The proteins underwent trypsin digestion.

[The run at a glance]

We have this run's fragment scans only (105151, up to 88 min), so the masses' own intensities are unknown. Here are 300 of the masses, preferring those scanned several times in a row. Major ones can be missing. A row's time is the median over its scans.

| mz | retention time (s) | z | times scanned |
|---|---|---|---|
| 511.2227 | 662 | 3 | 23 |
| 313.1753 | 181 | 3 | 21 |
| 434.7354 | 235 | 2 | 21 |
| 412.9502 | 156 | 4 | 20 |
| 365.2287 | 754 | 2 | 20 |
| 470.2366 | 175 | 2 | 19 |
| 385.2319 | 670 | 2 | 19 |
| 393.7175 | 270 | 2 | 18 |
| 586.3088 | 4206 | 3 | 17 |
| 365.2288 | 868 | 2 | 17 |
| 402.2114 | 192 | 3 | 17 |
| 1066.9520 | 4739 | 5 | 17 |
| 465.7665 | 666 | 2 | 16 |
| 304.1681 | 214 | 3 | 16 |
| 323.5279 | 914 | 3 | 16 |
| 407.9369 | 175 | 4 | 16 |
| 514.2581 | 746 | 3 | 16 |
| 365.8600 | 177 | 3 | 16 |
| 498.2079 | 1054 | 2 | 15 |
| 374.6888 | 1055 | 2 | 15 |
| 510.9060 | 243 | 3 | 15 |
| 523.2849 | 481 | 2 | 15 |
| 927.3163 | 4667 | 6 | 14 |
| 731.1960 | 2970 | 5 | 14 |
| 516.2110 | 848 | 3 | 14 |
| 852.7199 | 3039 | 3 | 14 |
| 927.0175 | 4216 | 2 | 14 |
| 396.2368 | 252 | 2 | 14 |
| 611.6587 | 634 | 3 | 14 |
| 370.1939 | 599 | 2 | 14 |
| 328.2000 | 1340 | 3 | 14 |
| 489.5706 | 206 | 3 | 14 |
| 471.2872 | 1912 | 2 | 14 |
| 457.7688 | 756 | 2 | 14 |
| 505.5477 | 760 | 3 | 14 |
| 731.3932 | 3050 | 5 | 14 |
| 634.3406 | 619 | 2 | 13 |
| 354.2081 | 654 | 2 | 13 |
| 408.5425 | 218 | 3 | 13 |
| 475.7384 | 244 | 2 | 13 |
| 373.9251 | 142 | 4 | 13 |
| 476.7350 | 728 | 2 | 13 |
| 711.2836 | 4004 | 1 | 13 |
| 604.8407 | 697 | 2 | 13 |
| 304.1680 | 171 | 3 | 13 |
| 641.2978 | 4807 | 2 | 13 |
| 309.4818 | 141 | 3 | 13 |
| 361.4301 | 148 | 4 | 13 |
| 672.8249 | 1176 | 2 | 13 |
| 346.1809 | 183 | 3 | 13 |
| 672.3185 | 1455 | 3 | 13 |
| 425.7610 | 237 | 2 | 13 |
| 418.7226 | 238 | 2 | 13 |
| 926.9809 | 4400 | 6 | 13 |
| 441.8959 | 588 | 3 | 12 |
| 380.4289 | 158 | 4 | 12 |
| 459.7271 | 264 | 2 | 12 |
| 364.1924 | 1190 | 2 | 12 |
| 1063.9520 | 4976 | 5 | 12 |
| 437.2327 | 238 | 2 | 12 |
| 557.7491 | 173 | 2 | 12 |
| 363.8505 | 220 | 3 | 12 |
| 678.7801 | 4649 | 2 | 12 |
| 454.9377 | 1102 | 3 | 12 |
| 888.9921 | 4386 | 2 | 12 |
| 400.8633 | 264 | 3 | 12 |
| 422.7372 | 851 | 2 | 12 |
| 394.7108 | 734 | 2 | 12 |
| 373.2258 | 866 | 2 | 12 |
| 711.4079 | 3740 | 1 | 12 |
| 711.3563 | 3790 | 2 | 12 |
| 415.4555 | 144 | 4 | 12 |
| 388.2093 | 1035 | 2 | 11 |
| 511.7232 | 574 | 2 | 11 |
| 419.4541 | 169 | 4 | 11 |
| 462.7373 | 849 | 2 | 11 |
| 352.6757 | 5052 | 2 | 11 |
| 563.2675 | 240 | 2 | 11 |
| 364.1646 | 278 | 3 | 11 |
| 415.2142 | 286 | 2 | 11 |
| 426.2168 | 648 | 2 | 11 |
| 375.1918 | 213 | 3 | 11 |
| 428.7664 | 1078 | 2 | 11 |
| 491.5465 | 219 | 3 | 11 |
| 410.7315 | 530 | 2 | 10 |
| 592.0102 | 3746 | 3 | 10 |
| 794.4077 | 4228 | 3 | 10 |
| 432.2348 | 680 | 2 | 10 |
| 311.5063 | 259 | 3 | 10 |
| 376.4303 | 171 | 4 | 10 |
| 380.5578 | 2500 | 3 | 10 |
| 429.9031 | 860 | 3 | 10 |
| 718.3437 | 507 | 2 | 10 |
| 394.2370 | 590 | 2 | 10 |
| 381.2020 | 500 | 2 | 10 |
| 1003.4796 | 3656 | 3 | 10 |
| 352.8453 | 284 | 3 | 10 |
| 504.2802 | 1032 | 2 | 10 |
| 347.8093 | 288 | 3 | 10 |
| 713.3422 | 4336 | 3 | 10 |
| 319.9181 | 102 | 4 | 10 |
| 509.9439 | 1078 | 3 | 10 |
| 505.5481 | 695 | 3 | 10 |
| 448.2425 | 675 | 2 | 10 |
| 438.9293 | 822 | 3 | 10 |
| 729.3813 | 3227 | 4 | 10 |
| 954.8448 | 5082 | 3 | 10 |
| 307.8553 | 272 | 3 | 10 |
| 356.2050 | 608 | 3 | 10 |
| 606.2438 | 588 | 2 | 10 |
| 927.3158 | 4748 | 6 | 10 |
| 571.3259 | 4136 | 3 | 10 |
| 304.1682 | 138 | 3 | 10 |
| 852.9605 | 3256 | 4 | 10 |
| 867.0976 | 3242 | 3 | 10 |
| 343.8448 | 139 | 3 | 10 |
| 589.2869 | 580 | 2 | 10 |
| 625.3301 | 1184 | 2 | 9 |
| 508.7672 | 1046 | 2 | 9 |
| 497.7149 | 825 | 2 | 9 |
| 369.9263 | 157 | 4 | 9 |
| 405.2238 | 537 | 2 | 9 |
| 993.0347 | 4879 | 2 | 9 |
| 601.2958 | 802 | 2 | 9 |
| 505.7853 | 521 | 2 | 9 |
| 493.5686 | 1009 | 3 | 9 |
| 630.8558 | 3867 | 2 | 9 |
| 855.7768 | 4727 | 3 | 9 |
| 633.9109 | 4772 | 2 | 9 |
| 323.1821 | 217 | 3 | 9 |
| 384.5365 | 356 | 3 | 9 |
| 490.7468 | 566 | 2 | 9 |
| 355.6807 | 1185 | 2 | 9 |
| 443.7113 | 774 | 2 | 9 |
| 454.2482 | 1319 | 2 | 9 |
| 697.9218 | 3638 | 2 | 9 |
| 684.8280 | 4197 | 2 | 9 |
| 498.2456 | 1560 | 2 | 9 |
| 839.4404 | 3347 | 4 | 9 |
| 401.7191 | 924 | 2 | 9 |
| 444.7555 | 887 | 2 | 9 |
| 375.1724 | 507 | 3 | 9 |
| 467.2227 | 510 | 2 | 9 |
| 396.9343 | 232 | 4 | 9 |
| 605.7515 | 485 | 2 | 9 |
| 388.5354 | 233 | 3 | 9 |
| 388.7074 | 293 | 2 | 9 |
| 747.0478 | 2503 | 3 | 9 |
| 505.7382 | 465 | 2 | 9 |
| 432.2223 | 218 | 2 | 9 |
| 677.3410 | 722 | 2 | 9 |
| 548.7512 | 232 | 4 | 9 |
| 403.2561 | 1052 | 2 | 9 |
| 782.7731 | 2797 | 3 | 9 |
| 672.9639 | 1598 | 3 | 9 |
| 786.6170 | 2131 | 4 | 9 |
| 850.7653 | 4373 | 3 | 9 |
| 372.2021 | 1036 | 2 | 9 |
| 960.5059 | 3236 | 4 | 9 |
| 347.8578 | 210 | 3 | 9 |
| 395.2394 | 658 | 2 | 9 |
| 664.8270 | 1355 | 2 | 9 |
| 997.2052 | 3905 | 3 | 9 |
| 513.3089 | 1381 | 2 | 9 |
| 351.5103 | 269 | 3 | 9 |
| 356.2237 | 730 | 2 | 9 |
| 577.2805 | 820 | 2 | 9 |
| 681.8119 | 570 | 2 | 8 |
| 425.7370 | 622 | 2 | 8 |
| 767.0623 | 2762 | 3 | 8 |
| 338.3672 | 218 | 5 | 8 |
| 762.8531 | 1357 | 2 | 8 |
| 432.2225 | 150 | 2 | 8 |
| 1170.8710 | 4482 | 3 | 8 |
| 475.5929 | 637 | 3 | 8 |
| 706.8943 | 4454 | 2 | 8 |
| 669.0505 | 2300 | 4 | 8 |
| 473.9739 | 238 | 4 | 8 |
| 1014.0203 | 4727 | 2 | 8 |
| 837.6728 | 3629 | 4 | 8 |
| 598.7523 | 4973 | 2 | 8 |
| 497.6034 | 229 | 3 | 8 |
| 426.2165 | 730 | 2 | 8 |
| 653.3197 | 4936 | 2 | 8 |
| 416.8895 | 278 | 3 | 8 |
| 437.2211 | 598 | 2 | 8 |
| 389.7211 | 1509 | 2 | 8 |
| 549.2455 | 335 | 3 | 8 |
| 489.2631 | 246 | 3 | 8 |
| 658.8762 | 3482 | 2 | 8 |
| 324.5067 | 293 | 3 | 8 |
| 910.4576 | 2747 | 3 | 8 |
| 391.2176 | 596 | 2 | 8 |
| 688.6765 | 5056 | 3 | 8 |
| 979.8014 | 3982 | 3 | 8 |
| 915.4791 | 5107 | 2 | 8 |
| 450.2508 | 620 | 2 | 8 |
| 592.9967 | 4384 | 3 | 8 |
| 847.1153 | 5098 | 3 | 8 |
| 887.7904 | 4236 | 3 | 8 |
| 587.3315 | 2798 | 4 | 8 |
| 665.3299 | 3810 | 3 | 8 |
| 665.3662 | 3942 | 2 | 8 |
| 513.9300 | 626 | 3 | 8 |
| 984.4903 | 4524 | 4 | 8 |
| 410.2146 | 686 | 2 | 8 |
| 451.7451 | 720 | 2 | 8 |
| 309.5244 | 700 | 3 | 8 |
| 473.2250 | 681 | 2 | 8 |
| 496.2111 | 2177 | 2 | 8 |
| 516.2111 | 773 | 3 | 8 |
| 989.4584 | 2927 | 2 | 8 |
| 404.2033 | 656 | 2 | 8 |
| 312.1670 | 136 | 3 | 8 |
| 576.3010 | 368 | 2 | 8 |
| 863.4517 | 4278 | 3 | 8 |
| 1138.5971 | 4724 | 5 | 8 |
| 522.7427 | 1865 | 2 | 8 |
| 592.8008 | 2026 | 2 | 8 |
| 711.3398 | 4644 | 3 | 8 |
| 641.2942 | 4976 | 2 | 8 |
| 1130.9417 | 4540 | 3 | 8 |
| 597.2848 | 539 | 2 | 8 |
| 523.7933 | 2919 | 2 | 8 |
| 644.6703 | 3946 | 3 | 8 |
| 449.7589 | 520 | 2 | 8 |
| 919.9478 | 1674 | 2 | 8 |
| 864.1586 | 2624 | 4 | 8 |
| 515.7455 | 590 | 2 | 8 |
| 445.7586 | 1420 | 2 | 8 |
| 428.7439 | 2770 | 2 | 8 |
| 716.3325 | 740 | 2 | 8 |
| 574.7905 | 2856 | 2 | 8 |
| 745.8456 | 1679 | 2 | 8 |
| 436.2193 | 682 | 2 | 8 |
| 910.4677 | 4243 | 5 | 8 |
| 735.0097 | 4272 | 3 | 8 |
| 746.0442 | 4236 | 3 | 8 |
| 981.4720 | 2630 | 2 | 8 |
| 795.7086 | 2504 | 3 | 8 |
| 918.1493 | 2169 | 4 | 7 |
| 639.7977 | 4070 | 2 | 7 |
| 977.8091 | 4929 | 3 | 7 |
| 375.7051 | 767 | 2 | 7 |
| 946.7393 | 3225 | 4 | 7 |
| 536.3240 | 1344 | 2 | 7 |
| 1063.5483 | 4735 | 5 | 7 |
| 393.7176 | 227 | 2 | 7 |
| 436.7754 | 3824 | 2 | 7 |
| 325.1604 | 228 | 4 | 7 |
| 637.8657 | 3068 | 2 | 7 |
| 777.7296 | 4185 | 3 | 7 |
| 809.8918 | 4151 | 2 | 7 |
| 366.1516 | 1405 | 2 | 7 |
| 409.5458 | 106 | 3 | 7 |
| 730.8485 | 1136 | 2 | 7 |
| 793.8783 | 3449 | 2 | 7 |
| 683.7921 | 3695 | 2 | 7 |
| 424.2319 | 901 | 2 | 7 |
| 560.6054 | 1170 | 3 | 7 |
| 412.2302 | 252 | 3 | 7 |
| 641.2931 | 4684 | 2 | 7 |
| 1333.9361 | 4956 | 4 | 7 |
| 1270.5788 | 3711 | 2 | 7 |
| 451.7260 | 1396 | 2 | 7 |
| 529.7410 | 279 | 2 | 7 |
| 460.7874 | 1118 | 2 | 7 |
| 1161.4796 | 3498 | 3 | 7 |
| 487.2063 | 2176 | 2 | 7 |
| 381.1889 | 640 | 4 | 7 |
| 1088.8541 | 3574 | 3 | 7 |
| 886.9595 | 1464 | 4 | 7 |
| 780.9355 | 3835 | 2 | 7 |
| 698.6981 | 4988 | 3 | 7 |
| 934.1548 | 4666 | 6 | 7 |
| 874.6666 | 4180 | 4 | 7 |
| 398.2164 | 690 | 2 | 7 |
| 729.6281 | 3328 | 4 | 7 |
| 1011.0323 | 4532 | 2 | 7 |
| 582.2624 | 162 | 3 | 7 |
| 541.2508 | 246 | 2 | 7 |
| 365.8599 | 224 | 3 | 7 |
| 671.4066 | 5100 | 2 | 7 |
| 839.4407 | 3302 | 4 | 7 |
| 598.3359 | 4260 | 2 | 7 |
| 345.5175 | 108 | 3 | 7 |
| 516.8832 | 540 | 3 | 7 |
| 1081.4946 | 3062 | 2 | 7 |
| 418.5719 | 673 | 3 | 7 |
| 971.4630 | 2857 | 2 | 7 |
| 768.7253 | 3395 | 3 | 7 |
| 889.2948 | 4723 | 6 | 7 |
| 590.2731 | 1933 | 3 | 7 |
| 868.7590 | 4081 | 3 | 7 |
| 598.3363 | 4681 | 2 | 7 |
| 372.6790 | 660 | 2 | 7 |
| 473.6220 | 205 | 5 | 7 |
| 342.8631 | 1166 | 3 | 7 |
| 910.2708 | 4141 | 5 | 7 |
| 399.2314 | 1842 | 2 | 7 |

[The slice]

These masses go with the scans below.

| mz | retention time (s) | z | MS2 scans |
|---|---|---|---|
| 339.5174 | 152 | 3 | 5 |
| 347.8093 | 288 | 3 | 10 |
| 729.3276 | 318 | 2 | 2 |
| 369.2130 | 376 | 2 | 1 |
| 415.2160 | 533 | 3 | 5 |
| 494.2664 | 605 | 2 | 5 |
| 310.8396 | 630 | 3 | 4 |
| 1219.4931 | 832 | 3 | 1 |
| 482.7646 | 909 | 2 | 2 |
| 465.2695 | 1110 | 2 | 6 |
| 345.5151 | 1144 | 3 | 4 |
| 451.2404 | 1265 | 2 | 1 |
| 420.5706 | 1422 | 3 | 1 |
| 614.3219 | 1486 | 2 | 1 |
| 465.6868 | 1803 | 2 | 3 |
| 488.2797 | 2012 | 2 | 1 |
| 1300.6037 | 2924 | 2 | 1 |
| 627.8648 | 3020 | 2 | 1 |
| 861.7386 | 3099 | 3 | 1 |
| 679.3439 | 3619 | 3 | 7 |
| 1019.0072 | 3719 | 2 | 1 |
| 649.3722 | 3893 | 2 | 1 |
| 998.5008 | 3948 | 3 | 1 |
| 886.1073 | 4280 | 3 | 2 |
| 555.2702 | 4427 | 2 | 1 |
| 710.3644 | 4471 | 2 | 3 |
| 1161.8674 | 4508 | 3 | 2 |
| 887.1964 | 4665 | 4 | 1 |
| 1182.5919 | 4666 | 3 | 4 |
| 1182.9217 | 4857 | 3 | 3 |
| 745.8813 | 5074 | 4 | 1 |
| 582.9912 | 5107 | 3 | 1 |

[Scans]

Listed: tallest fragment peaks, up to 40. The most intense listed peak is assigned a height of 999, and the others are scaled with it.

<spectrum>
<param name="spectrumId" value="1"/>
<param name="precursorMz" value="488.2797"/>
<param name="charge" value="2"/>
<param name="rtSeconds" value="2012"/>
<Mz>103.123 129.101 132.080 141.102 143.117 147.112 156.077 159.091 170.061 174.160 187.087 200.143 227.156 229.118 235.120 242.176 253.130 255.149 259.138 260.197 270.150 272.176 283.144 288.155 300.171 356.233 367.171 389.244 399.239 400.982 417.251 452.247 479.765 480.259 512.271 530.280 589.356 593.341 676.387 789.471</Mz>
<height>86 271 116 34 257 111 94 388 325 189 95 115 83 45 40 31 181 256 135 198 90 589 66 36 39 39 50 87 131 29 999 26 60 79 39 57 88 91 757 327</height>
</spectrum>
Top hit: WISTVELK
P(correct): 99%
Labelled peaks: 129.101: y1-H2O; 147.112: y1; 159.091: immonium W; 260.197: y2; 272.176: a2; 288.155: STV internal; 300.171: b2; 479.765: precursor-NH3^2; 589.356: y5; 676.387: y6; 789.471: y7

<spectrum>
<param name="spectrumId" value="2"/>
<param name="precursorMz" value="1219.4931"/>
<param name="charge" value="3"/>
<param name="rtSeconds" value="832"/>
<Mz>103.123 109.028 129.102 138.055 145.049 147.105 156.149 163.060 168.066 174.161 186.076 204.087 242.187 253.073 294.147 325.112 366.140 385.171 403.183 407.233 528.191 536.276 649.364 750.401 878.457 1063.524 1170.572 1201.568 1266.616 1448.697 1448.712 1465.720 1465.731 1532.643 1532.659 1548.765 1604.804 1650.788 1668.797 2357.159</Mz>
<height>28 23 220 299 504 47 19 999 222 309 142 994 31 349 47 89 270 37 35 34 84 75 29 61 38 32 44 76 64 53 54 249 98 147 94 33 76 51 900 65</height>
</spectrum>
Top hit: DSTVAN[Glycan:HexNAc2Hex11]QTLELM[Oxidation]K as its M+2 isotope
P(correct): 90%
Labelled peaks: 129.102: y1-H2O; 138.055: ox HexNAc fragment; 168.066: ox HexNAc-2H2O; 186.076: ox HexNAc-H2O; 204.087: ox HexNAc; 294.147: y2; 366.140: ox HexHexNAc; 385.171: b4-H2O; 403.183: b4; 407.233: y3; 528.191: ox Hex2HexNAc; 536.276: y4; 649.364: y5; 750.401: y6; 878.457: y7; 1063.524: y9; 1465.720: Y0; 1668.797: Y1

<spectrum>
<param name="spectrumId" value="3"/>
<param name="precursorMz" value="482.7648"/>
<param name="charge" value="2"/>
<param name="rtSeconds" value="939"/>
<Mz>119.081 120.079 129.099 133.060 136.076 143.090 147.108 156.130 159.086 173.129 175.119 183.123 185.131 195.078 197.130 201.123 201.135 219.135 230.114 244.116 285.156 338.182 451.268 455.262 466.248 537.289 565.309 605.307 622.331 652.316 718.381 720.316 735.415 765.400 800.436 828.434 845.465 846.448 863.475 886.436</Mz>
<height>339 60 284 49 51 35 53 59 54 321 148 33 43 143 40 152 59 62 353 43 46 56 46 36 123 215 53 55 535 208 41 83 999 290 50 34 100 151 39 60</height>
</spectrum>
Top hit: TQLGNLYR
P(correct): 99%
Labelled peaks: 136.076: immonium Y; 175.119: y1; 230.114: b2; 285.156: LGN internal; 338.182: y2; 451.268: y3; 565.309: y4; 605.307: y5-NH3; 622.331: y5; 718.381: y6-NH3; 735.415: y6; 846.448: y7-NH3; 863.475: y7

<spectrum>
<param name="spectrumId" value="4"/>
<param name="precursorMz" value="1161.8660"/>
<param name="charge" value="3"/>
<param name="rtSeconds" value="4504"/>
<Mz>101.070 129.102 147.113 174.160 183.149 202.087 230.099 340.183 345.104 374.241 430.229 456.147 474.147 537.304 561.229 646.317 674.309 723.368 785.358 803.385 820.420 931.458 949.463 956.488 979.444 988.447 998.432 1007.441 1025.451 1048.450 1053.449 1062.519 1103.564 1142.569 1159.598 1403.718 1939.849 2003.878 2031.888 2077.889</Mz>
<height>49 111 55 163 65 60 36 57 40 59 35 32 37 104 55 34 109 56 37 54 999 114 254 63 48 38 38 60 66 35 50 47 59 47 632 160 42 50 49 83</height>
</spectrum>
Top hit: not identified

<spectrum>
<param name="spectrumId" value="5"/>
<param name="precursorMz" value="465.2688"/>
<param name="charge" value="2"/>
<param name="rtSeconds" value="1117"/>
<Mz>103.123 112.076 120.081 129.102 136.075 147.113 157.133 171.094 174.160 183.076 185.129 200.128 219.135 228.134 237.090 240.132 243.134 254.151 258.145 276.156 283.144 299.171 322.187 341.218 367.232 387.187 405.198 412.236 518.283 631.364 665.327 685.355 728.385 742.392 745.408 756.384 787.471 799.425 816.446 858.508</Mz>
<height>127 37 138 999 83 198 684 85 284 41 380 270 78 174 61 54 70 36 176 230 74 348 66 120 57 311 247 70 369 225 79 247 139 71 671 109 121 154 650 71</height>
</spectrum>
Top hit: LANLIEEK
P(correct): 99%
Labelled peaks: 129.102: y1-H2O; 147.113: y1; 157.133: a2; 185.129: b2; 228.134: NL internal; 243.134: IE internal; 258.145: y2-H2O; 276.156: y2; 299.171: b3; 341.218: NLI internal; 387.187: y3-H2O; 405.198: y3; 518.283: y4; 631.364: y5; 728.385: y6-NH3; 745.408: y6; 799.425: y7-NH3; 816.446: y7

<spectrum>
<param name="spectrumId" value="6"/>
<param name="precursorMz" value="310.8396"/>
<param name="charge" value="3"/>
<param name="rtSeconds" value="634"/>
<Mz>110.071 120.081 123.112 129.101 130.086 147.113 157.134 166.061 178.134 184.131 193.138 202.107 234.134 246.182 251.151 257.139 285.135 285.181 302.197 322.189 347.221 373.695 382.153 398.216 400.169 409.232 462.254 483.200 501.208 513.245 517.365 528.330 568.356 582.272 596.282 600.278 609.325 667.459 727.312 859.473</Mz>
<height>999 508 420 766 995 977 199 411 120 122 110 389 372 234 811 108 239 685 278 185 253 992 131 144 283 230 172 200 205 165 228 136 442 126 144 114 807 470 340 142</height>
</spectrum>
Top hit: ALHFDTVK
P(correct): 99%
Labelled peaks: 110.071: immonium H; 120.081: immonium F; 129.101: y1-H2O; 130.086: y1-NH3; 147.113: y1; 157.134: a2; 246.182: y2; 251.151: LH internal; 257.139: HF-CO internal; 285.135: HF internal; 322.189: b3; 373.695: y6^2; 398.216: LHF internal; 462.254: y4; 501.208: HFDT internal; 513.245: LHFD internal; 609.325: y5; 859.473: y7

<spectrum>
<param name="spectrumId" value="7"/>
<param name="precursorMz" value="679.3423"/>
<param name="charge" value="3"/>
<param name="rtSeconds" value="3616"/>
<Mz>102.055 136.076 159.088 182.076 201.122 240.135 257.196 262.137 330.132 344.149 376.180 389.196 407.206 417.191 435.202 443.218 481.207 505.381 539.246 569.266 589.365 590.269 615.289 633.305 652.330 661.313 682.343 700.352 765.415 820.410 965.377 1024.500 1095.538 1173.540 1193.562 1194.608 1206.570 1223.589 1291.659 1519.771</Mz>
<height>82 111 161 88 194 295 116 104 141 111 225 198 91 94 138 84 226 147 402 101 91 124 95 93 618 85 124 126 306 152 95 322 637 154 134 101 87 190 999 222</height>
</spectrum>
Top hit: ASVVDDIIESNQILYNDK
P(correct): 90%
Labelled peaks: 102.055: immonium E; 136.076: immonium Y; 240.135: b3-H2O; 262.137: y2; 330.132: VDD internal; 376.180: y3; 539.246: y4; 652.330: y5; 682.343: b7-H2O; 700.352: b7; 765.415: y6; 1206.570: y10-NH3; 1223.589: y10

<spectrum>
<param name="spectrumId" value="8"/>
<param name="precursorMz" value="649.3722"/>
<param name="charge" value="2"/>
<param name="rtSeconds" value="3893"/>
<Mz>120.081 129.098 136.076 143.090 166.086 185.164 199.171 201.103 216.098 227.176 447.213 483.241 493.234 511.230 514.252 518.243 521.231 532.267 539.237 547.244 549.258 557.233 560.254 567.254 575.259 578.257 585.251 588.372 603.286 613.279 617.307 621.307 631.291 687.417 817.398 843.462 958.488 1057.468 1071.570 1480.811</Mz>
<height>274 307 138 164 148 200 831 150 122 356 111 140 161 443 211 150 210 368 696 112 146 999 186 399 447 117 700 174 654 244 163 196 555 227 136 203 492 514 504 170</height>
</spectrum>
Top hit: LLIDSYFSIVK
P(correct): 90%
Labelled peaks: 120.081: immonium F; 136.076: immonium Y; 227.176: b2; 843.462: y7; 958.488: y8; 1071.570: y9

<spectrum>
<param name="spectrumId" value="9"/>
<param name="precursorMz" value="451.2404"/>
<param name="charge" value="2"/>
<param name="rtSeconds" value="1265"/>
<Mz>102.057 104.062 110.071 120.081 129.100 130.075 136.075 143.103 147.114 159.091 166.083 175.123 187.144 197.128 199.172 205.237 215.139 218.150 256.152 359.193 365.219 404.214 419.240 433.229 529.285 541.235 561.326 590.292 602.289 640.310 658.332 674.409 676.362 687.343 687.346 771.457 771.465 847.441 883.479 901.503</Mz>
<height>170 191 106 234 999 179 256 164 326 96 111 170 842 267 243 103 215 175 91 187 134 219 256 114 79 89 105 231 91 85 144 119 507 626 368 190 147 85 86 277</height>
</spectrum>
Top hit: TLPWGAEK
P(correct): 98%
Labelled peaks: 147.114: y1; 159.091: immonium W; 187.144: a2; 197.128: b2-H2O; 215.139: b2; 404.214: y4; 590.292: y5; 687.346: y6

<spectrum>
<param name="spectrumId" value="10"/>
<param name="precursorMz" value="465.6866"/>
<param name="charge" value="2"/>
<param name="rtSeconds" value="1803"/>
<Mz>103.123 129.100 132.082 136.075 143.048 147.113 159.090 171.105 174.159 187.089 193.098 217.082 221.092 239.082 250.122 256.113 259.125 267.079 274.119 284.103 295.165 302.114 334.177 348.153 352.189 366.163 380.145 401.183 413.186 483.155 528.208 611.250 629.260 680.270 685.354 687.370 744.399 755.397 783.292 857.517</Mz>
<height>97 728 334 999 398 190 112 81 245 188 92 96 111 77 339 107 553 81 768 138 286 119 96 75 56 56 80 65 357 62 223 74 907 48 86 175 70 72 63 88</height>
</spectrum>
Top hit: DWTDYCK
P(correct): 99%
Labelled peaks: 136.075: immonium Y; 147.113: y1; 159.090: immonium W; 217.082: TD internal; 250.122: y2; 267.079: YC internal; 274.119: a2; 284.103: b2-H2O; 302.114: b2; 380.145: TDY internal; 413.186: y3; 483.155: TDYC internal; 528.208: y4; 611.250: y5-H2O; 629.260: y5

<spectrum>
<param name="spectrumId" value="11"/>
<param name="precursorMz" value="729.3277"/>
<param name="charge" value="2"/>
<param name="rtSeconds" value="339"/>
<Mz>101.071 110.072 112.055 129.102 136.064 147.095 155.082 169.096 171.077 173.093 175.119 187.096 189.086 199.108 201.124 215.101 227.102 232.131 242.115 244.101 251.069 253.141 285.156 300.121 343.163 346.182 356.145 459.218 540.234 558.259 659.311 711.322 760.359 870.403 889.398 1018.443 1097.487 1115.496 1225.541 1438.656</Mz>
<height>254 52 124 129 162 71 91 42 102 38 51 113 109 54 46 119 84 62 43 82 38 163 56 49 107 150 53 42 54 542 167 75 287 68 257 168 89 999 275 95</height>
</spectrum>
Top hit: VDQPEETTPDNGR
P(correct): 99%
Labelled peaks: 101.071: immonium Q; 175.119: y1; 199.108: TP internal; 215.101: b2; 227.102: PE internal; 343.163: b3; 346.182: y3; 356.145: PEE internal; 558.259: y5; 659.311: y6; 760.359: y7; 889.398: y8; 1018.443: y9; 1097.487: y10-H2O; 1115.496: y10; 1225.541: y11-H2O

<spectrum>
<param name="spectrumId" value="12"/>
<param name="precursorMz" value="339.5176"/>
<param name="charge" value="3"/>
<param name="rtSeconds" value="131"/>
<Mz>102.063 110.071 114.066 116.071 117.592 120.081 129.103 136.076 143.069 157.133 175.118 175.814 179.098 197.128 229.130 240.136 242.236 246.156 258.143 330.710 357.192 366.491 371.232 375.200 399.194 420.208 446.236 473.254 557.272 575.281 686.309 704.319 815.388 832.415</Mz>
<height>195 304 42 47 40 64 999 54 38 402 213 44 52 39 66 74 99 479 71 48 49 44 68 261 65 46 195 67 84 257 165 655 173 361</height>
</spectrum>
Top hit: ALKEEAEAR
P(correct): 99%
Labelled peaks: 157.133: a2; 175.118: y1; 179.098: y3-H2O^2; 229.130: y2-NH3; 240.136: KE-H2O internal; 246.156: y2; 258.143: KE internal; 357.192: y3-H2O; 371.232: LKE internal; 375.200: y3; 446.236: y4; 473.254: y8^2; 557.272: y5-H2O; 575.281: y5; 686.309: y6-H2O; 704.319: y6; 815.388: y7-NH3; 832.415: y7

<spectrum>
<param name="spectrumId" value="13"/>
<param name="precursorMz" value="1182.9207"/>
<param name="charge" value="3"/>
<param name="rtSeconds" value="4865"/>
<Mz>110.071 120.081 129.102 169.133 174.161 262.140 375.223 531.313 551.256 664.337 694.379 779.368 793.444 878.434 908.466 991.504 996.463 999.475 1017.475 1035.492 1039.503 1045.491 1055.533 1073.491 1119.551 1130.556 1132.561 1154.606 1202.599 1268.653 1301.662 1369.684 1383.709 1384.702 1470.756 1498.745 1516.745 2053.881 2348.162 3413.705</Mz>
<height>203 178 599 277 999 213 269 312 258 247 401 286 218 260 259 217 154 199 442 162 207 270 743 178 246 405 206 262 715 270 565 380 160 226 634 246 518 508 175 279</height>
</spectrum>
Top hit: ENLFFTHQLAVTN[Deamidated]PVSNYTTNVFDVYGVIDK
P(correct): 50%
Could also be: other (confidence 50%)
Labelled peaks: 110.071: immonium H; 120.081: immonium F; 129.102: y1-H2O; 262.140: y2; 375.223: y3; 531.313: y5; 694.379: y6; 793.444: y7; 908.466: y8; 999.475: b8-H2O; 1017.475: b8; 1055.533: y9; 1130.556: b9; 1154.606: y10; 1268.653: y11; 1369.684: y12; 1383.709: b12-H2O; 1384.702: b12-NH3; 1470.756: y13; 1498.745: b13-H2O; 1516.745: b13

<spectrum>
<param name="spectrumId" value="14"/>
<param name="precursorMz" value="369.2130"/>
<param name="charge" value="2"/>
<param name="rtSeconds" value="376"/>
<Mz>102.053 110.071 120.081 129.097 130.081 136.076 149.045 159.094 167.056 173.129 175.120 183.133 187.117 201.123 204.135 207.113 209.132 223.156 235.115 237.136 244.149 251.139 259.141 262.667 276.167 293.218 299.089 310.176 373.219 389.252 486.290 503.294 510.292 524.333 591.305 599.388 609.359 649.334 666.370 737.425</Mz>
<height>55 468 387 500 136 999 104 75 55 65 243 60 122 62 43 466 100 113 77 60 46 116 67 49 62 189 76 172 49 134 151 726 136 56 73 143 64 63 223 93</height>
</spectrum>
Top hit: AGVTVYK
P(correct): 85%
Could also be: other (confidence 15%)
Labelled peaks: 136.076: immonium Y; 310.176: y2; 510.292: y4; 591.305: b6; 609.359: y5

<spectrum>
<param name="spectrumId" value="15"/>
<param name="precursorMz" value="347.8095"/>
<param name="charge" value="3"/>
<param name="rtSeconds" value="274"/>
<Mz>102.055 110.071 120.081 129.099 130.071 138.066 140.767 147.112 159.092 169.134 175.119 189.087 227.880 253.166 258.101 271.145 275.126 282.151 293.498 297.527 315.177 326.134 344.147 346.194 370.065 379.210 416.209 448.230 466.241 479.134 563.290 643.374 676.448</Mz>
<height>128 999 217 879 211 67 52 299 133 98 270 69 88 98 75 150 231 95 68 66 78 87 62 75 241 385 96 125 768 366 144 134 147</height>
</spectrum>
Top hit: HHCHCNYK
P(correct): 80%
Could also be: other (confidence 20%)
Labelled peaks: 110.071: immonium H; 138.066: b2^2; 147.112: y1; 258.101: b4^2; 275.126: b2

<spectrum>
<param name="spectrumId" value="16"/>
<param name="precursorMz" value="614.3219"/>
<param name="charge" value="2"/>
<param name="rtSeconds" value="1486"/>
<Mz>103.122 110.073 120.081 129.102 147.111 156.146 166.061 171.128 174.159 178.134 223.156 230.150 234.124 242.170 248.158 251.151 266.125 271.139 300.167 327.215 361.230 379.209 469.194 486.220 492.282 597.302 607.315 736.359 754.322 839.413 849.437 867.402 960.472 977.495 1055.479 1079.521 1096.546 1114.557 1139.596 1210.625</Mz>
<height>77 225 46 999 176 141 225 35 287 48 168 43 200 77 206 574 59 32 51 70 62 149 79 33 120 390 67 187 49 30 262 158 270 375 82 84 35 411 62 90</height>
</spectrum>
Top hit: LHQLEDMLTK
P(correct): 99%
Labelled peaks: 110.073: immonium H; 129.102: y1-H2O; 147.111: y1; 223.156: a2; 230.150: y2-H2O; 248.158: y2; 251.151: b2; 266.125: HQ internal; 379.209: b3; 486.220: QLED internal; 492.282: y4; 607.315: y5; 736.359: b6; 849.437: y7; 867.402: b7; 960.472: y8-NH3; 977.495: y8; 1096.546: y9-H2O; 1114.557: y9

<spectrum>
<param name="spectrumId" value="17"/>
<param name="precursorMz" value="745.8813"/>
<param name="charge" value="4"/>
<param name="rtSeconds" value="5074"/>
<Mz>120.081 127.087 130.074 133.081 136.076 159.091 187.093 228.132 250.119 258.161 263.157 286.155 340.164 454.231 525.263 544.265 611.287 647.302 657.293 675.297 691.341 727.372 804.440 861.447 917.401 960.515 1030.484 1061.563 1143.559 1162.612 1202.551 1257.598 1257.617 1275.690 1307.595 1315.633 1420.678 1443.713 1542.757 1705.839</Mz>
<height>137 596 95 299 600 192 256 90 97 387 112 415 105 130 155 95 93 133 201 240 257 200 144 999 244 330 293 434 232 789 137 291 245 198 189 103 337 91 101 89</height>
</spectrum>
Top hit: VWLSFTHDTDILNYLTTVGLFDD[Dehydrated]GKK
P(correct): 15%
Could also be: VWLSFTHDTDILNYLTTVGLFD[Dehydrated]DGKK (confidence 15%); other (confidence 70%)
Labelled peaks for the leading candidate: 120.081: immonium F; 136.076: immonium Y; 159.091: immonium W; 258.161: a2; 286.155: b2; 691.341: y6; 861.447: y8; 960.515: y9; 1061.563: y10; 1162.612: y11; 1202.551: b10; 1275.690: y12; 1315.633: b11; 1542.757: b13

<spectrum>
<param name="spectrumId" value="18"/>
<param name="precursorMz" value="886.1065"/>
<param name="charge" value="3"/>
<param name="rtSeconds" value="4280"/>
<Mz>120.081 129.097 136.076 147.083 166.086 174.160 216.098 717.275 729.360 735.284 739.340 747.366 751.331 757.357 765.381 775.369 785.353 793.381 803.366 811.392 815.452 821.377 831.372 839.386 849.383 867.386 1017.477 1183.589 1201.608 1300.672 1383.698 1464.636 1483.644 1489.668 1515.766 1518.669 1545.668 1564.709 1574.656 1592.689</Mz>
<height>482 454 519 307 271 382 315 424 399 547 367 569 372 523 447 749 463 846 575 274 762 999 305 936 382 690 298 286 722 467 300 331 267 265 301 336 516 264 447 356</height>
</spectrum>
Top hit: ENLFFTHQLAVTNPVSNYTTNVF
P(correct): 60%
Could also be: other (confidence 40%)
Labelled peaks: 120.081: immonium F; 136.076: immonium Y; 166.086: y1; 216.098: a2; 1017.477: b8; 1183.589: b10-H2O; 1201.608: b10; 1300.672: b11; 1383.698: b12-H2O; 1515.766: b13

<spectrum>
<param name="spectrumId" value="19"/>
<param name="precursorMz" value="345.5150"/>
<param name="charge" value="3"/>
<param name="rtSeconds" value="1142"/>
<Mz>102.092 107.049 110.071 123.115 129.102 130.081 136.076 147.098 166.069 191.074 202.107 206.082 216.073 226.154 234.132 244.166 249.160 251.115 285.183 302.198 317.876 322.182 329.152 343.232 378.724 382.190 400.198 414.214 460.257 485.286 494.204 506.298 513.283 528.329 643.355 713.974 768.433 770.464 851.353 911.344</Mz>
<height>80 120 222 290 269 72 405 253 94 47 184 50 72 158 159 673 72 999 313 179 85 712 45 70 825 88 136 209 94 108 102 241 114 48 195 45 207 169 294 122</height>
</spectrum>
Top hit: DYLHYVPK
P(correct): 99%
Labelled peaks: 110.071: immonium H; 129.102: y1-H2O; 136.076: immonium Y; 226.154: y2-H2O; 244.166: y2; 322.182: y5^2; 343.232: y3; 378.724: y6^2; 400.198: HYV internal; 414.214: YLH internal; 460.257: y7^2; 506.298: y4; 513.283: LHYV internal; 643.355: y5

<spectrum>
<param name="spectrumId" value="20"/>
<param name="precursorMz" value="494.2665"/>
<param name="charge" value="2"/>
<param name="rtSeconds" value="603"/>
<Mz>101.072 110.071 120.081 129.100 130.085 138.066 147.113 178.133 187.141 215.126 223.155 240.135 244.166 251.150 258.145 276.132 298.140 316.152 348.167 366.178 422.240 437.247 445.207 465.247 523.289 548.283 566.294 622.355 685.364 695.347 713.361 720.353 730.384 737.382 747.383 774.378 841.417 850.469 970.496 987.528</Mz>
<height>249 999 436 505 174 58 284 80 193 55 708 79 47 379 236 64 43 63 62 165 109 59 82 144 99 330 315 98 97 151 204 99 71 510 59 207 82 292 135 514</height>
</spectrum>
Top hit: HIDVTFQK
P(correct): 99%
Labelled peaks: 101.072: immonium Q; 110.071: immonium H; 120.081: immonium F; 130.085: y1-NH3; 147.113: y1; 223.155: a2; 251.150: b2; 258.145: y2-NH3; 276.132: FQ internal; 298.140: DVT-H2O internal; 316.152: DVT internal; 348.167: b3-H2O; 366.178: b3; 422.240: y3; 465.247: b4; 523.289: y4; 548.283: b5-H2O; 566.294: b5; 622.355: y5; 685.364: a6; 695.347: b6-H2O; 713.361: b6; 720.353: y6-NH3; 737.382: y6; 841.417: b7; 850.469: y7; 987.528: precursor

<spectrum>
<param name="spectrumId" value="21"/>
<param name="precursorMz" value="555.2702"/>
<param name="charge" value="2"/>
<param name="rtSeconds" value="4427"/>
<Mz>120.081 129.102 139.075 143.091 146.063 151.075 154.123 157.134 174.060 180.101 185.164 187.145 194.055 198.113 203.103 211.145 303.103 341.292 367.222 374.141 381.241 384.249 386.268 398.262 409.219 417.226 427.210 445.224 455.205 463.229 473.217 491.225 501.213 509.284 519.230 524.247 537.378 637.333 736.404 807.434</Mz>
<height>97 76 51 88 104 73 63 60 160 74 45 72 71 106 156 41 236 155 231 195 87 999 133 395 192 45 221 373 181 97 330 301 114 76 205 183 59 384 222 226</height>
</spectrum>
Top hit: [Acetyl]-MEAVLDFSR
P(correct): 99%
Labelled peaks: 120.081: immonium F; 146.063: a1; 174.060: b1; 303.103: b2; 374.141: b3; 409.219: y3; 455.205: b4-H2O; 473.217: b4; 524.247: y4; 637.333: y5; 736.404: y6; 807.434: y7

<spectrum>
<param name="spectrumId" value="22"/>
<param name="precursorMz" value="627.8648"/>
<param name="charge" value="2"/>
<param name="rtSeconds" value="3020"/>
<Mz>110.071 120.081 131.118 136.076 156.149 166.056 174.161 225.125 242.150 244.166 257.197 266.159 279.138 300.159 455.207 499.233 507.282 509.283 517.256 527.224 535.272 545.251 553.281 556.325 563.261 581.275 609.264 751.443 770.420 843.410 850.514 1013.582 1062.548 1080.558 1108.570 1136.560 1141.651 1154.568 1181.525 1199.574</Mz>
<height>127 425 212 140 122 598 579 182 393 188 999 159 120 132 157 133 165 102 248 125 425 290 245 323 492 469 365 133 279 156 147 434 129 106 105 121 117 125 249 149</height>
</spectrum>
Top hit: IQYVLEHKPK
P(correct): 99%
Labelled peaks: 110.071: immonium H; 136.076: immonium Y; 225.125: b2-NH3; 242.150: b2; 244.166: y2; 751.443: y6; 850.514: y7; 1013.582: y8; 1141.651: y9

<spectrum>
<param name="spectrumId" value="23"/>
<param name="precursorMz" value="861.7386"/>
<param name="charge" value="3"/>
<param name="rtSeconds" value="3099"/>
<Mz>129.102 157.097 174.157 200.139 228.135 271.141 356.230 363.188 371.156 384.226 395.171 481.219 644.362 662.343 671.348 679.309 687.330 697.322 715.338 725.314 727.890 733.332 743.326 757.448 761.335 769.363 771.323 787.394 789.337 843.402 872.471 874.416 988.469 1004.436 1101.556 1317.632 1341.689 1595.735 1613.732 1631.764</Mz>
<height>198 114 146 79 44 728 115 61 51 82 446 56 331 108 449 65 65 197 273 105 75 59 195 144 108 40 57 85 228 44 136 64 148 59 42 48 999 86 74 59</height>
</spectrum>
Top hit: MSSNISETTAMITDINSAPSEIDR
P(correct): 60%
Could also be: other (confidence 40%)
Labelled peaks: 787.394: y7; 874.416: y8; 988.469: y9; 1004.436: b10-H2O; 1101.556: y10; 1317.632: y12; 1595.735: b15

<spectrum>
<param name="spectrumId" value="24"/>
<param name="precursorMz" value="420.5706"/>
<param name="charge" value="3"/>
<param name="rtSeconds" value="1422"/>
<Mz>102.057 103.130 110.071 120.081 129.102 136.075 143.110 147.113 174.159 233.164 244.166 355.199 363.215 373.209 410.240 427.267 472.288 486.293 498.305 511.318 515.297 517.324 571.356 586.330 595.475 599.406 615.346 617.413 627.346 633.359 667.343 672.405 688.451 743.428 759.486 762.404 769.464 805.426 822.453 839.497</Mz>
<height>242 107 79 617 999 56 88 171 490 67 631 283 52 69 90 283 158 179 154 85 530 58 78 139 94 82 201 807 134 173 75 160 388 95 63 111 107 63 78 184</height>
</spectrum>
Top hit: KLNAAEFIEPK
P(correct): 99%
Labelled peaks: 102.057: immonium E; 120.081: immonium F; 129.102: y1-H2O; 147.113: y1; 244.166: y2; 355.199: y3-H2O; 373.209: y3; 410.240: b4-NH3; 427.267: b4; 486.293: y4; 498.305: b5; 615.346: y5-H2O; 627.346: b6; 633.359: y5; 762.404: y6

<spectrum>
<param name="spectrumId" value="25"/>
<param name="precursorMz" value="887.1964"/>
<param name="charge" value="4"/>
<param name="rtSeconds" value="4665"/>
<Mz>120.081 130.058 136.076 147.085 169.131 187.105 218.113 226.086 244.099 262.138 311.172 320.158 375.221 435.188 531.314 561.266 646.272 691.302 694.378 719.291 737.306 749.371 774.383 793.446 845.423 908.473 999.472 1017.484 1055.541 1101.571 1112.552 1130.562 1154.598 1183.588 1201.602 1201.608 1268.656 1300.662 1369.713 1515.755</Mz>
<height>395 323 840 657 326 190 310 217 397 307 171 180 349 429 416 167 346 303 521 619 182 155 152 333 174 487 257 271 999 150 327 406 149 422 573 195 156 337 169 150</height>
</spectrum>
Top hit: ENLFFTHQLAVTNPVSNYTTNVFDVYGVIDK
P(correct): 99%
Labelled peaks: 120.081: immonium F; 136.076: immonium Y; 226.086: b2-H2O; 262.138: y2; 311.172: NPV internal; 375.221: y3; 435.188: DVYG internal; 531.314: y5; 561.266: PVSNY internal; 694.378: y6; 749.371: b13-H2O^2; 793.446: y7; 908.473: y8; 999.472: b8-H2O; 1017.484: b8; 1055.541: y9; 1101.571: y29^3; 1112.552: b9-H2O; 1130.562: b9; 1154.598: y10; 1183.588: b10-H2O; 1201.602: b10; 1268.656: y11; 1300.662: b11; 1369.713: y12; 1515.755: b13

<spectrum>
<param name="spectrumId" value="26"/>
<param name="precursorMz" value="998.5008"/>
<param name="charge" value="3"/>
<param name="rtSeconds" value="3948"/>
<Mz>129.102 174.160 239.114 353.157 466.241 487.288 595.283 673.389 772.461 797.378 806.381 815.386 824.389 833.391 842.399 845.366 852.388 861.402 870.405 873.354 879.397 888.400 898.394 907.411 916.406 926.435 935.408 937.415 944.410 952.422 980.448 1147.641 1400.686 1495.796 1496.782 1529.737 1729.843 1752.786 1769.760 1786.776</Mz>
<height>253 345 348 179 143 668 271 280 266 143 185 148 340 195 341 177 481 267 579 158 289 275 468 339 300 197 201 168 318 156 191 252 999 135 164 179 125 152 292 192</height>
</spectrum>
Top hit: VLDYSTEEPSAIAGNEGLFEVVSVPSGVK
P(correct): 60%
Could also be: other (confidence 40%)
Labelled peaks: 129.102: y1-H2O; 487.288: y5; 673.389: y7; 772.461: y8; 937.415: b8; 1147.641: y11

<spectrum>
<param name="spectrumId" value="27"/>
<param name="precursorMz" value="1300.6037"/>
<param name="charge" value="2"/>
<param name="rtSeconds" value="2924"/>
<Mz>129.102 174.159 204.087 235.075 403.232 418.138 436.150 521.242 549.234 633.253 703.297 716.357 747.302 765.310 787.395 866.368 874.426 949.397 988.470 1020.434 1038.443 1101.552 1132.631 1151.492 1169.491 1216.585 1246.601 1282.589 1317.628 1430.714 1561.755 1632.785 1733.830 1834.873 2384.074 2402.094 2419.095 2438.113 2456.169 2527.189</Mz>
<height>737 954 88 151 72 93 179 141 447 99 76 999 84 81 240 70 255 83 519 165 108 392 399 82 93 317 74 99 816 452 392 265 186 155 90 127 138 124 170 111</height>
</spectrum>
Top hit: M[Oxidation]SSNISETTAMITDINSAPSEIDR as its M+1 isotope
P(correct): 99%
Labelled peaks: 235.075: b2; 403.232: y3; 418.138: b4-H2O; 436.150: b4; 521.242: a5; 549.234: b5; 716.357: y6; 747.302: b7-H2O; 765.310: b7; 787.395: y7; 874.426: y8; 949.397: b9-H2O; 988.470: y9; 1020.434: b10-H2O; 1038.443: b10; 1101.552: y10; 1169.491: b11; 1216.585: y11; 1317.628: y12; 1430.714: y13; 1561.755: y14; 1632.785: y15; 1733.830: y16; 1834.873: y17

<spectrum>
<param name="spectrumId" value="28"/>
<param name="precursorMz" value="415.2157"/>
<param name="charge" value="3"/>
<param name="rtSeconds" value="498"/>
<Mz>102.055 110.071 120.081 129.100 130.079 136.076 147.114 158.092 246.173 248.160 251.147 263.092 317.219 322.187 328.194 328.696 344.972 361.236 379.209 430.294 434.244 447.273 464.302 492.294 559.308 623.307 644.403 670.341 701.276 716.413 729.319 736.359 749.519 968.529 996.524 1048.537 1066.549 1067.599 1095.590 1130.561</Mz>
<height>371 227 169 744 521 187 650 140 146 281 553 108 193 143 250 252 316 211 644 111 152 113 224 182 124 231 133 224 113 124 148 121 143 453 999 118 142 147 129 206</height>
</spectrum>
Relative to scan 16, the neutral mass is about 16.00 Da heavier. The peaks in common include scan 16's b2, b3, b6, y1 and y2. Moved by the same mass: scan 16's y5 to 623.307, y9 to 1130.561.
Top hit: LHQLEDM[Oxidation]LTK
P(correct): 99%
Labelled peaks: 102.055: immonium E; 110.071: immonium H; 147.114: y1; 248.160: y2; 251.147: b2; 379.209: b3; 492.294: b4; 559.308: y5-CH4SO; 623.307: y5; 736.359: b6; 1066.549: y9-CH4SO; 1130.561: y9

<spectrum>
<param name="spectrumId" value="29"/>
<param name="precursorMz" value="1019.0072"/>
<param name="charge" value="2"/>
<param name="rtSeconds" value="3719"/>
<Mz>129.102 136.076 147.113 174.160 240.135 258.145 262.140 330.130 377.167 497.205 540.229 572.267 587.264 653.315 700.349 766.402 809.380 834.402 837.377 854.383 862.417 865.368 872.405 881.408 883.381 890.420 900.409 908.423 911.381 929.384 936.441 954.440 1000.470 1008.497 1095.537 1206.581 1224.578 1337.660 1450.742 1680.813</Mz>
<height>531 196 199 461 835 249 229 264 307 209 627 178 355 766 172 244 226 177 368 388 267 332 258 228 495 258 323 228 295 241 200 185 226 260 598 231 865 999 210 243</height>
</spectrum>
Relative to scan 7, this peptide measures about 0.99 Da heavier. The peaks in common include scan 7's b7 and y2. Shifted by that mass: scan 7's y3 to 377.167, y4 to 540.229, y5 to 653.315, y6 to 766.402, y10 to 1224.578.
Top hit: ASVVDDIIESNQILYN[Deamidated]DK
P(correct): 99%
Labelled peaks: 129.102: y1-H2O; 136.076: immonium Y; 147.113: y1; 240.135: b3-H2O; 258.145: b3; 262.140: y2; 330.130: VDD internal; 377.167: y3; 540.229: y4; 587.264: b6; 653.315: y5; 700.349: b7; 766.402: y6; 1008.497: y8; 1095.537: y9; 1206.581: y10-H2O; 1224.578: y10; 1337.660: y11; 1450.742: y12; 1680.813: y14

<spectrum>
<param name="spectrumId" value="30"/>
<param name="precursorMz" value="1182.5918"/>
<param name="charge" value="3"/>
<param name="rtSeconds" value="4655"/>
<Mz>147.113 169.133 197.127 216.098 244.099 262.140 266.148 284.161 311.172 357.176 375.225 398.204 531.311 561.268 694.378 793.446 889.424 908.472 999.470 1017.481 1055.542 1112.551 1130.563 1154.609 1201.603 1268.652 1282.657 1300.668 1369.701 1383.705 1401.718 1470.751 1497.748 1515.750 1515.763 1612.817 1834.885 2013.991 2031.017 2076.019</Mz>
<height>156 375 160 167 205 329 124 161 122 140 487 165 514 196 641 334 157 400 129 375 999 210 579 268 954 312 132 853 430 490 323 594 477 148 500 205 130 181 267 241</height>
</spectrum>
The same neutral mass as scan 25, at another charge and at about the same time. Recurring here: scan 25's y5, y6, y7, y8, y9, y10, y11 and y12.
Top hit: ENLFFTHQLAVTNPVSNYTTNVFDVYGVIDK
P(correct): 99%
Labelled peaks: 147.113: y1; 169.133: PV-CO internal; 197.127: PV internal; 216.098: a2; 262.140: y2; 266.148: PVS-H2O internal; 284.161: PVS internal; 311.172: NPV internal; 357.176: b3; 375.225: y3; 398.204: NPVS internal; 531.311: y5; 561.268: PVSNY internal; 694.378: y6; 793.446: y7; 889.424: b7; 908.472: y8; 999.470: b8-H2O; 1017.481: b8; 1055.542: y9; 1112.551: b9-H2O; 1130.563: b9; 1154.609: y10; 1201.603: b10; 1268.652: y11; 1282.657: b11-H2O; 1300.668: b11; 1369.701: y12; 1383.705: b12-H2O; 1401.718: b12; 1470.751: y13; 1497.748: b13-H2O; 1515.763: b13; 1612.817: b14; 1834.885: y16; 2013.991: y18-NH3; 2031.017: y18; 2076.019: b18

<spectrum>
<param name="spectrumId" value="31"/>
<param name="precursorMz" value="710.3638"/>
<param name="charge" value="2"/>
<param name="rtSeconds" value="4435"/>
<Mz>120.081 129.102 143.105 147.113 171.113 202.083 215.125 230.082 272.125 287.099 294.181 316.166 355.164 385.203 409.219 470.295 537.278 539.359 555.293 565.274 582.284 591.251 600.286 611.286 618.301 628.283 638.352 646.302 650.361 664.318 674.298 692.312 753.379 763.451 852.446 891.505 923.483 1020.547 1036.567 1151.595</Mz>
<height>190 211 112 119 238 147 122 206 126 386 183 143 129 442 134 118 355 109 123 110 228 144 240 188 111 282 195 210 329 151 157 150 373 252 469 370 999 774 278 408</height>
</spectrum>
Top hit: DNGIEQLIQSFR
P(correct): 99%
Labelled peaks: 120.081: immonium F; 202.083: a2; 287.099: b3; 409.219: y3; 537.278: y4; 650.361: y5; 763.451: y6; 891.505: y7; 1020.547: y8
Probable second peptide in the scan: LGVDIAVDSTGVFK, 2+, precursor 710.89. Ions: 147.113: y1; 171.113: b2; 294.181: y2; 638.352: y6; 753.379: y7; 852.446: y8; 923.483: y9; 1036.567: y10; 1151.595: y11

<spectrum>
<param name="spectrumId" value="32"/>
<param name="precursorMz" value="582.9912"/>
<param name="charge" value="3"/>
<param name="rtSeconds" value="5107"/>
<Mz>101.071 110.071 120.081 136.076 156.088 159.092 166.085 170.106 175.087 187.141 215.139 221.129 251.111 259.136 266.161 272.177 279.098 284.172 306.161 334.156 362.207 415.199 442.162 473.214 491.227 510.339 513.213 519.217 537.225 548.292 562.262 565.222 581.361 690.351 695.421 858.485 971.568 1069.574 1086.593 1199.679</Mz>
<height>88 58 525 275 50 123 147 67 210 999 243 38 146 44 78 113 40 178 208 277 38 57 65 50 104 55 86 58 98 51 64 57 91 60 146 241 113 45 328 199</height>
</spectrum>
Top hit: TLFWIDIYNALIHK
P(correct): 99%
Labelled peaks: 110.071: immonium H; 120.081: immonium F; 136.076: immonium Y; 159.092: immonium W; 215.139: b2; 266.161: y2-H2O; 284.172: y2; 306.161: FW-CO internal; 334.156: FW internal; 362.207: b3; 415.199: WID internal; 510.339: y4; 548.292: b4; 695.421: y6; 858.485: y7; 971.568: y8; 1069.574: y9-NH3; 1086.593: y9; 1199.679: y10

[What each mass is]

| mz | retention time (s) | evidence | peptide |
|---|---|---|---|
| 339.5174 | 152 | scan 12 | ALKEEAEAR |
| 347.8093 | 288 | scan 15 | HHCHCNYK (uncertain) |
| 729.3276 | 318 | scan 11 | VDQPEETTPDNGR |
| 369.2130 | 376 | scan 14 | AGVTVYK |
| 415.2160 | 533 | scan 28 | LHQLEDM[Oxidation]LTK |
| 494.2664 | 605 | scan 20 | HIDVTFQK |
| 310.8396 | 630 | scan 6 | ALHFDTVK |
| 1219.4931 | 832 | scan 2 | DSTVAN[Glycan:HexNAc2Hex11]QTLELM[Oxidation]K as its M+2 isotope |
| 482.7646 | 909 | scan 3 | TQLGNLYR |
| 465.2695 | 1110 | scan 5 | LANLIEEK |
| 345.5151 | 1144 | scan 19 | DYLHYVPK |
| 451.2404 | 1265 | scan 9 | TLPWGAEK |
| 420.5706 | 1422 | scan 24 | KLNAAEFIEPK |
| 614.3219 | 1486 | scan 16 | LHQLEDMLTK |
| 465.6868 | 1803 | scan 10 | DWTDYCK |
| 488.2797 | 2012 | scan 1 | WISTVELK |
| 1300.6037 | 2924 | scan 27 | M[Oxidation]SSNISETTAMITDINSAPSEIDR as its M+1 isotope |
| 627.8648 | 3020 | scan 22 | IQYVLEHKPK |
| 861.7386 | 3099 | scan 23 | MSSNISETTAMITDINSAPSEIDR (uncertain) |
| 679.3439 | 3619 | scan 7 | ASVVDDIIESNQILYNDK |
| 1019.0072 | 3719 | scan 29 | ASVVDDIIESNQILYN[Deamidated]DK |
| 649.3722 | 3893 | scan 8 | LLIDSYFSIVK |
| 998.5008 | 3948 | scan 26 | VLDYSTEEPSAIAGNEGLFEVVSVPSGVK (uncertain) |
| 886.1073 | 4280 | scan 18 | ENLFFTHQLAVTNPVSNYTTNVF (uncertain) |
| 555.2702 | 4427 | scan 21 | [Acetyl]-MEAVLDFSR |
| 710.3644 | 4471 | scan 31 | DNGIEQLIQSFR |
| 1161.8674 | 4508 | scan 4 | not assigned |
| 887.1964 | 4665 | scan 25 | ENLFFTHQLAVTNPVSNYTTNVFDVYGVIDK |
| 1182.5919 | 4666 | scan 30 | ENLFFTHQLAVTNPVSNYTTNVFDVYGVIDK |
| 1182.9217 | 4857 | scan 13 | ENLFFTHQLAVTN[Deamidated]PVSNYTTNVFDVYGVIDK (uncertain) |
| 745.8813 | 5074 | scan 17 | VWLSFTHDTDILNYLTTVGLFDD[Dehydrated]GKK (only a guess) |
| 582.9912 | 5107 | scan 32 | TLFWIDIYNALIHK |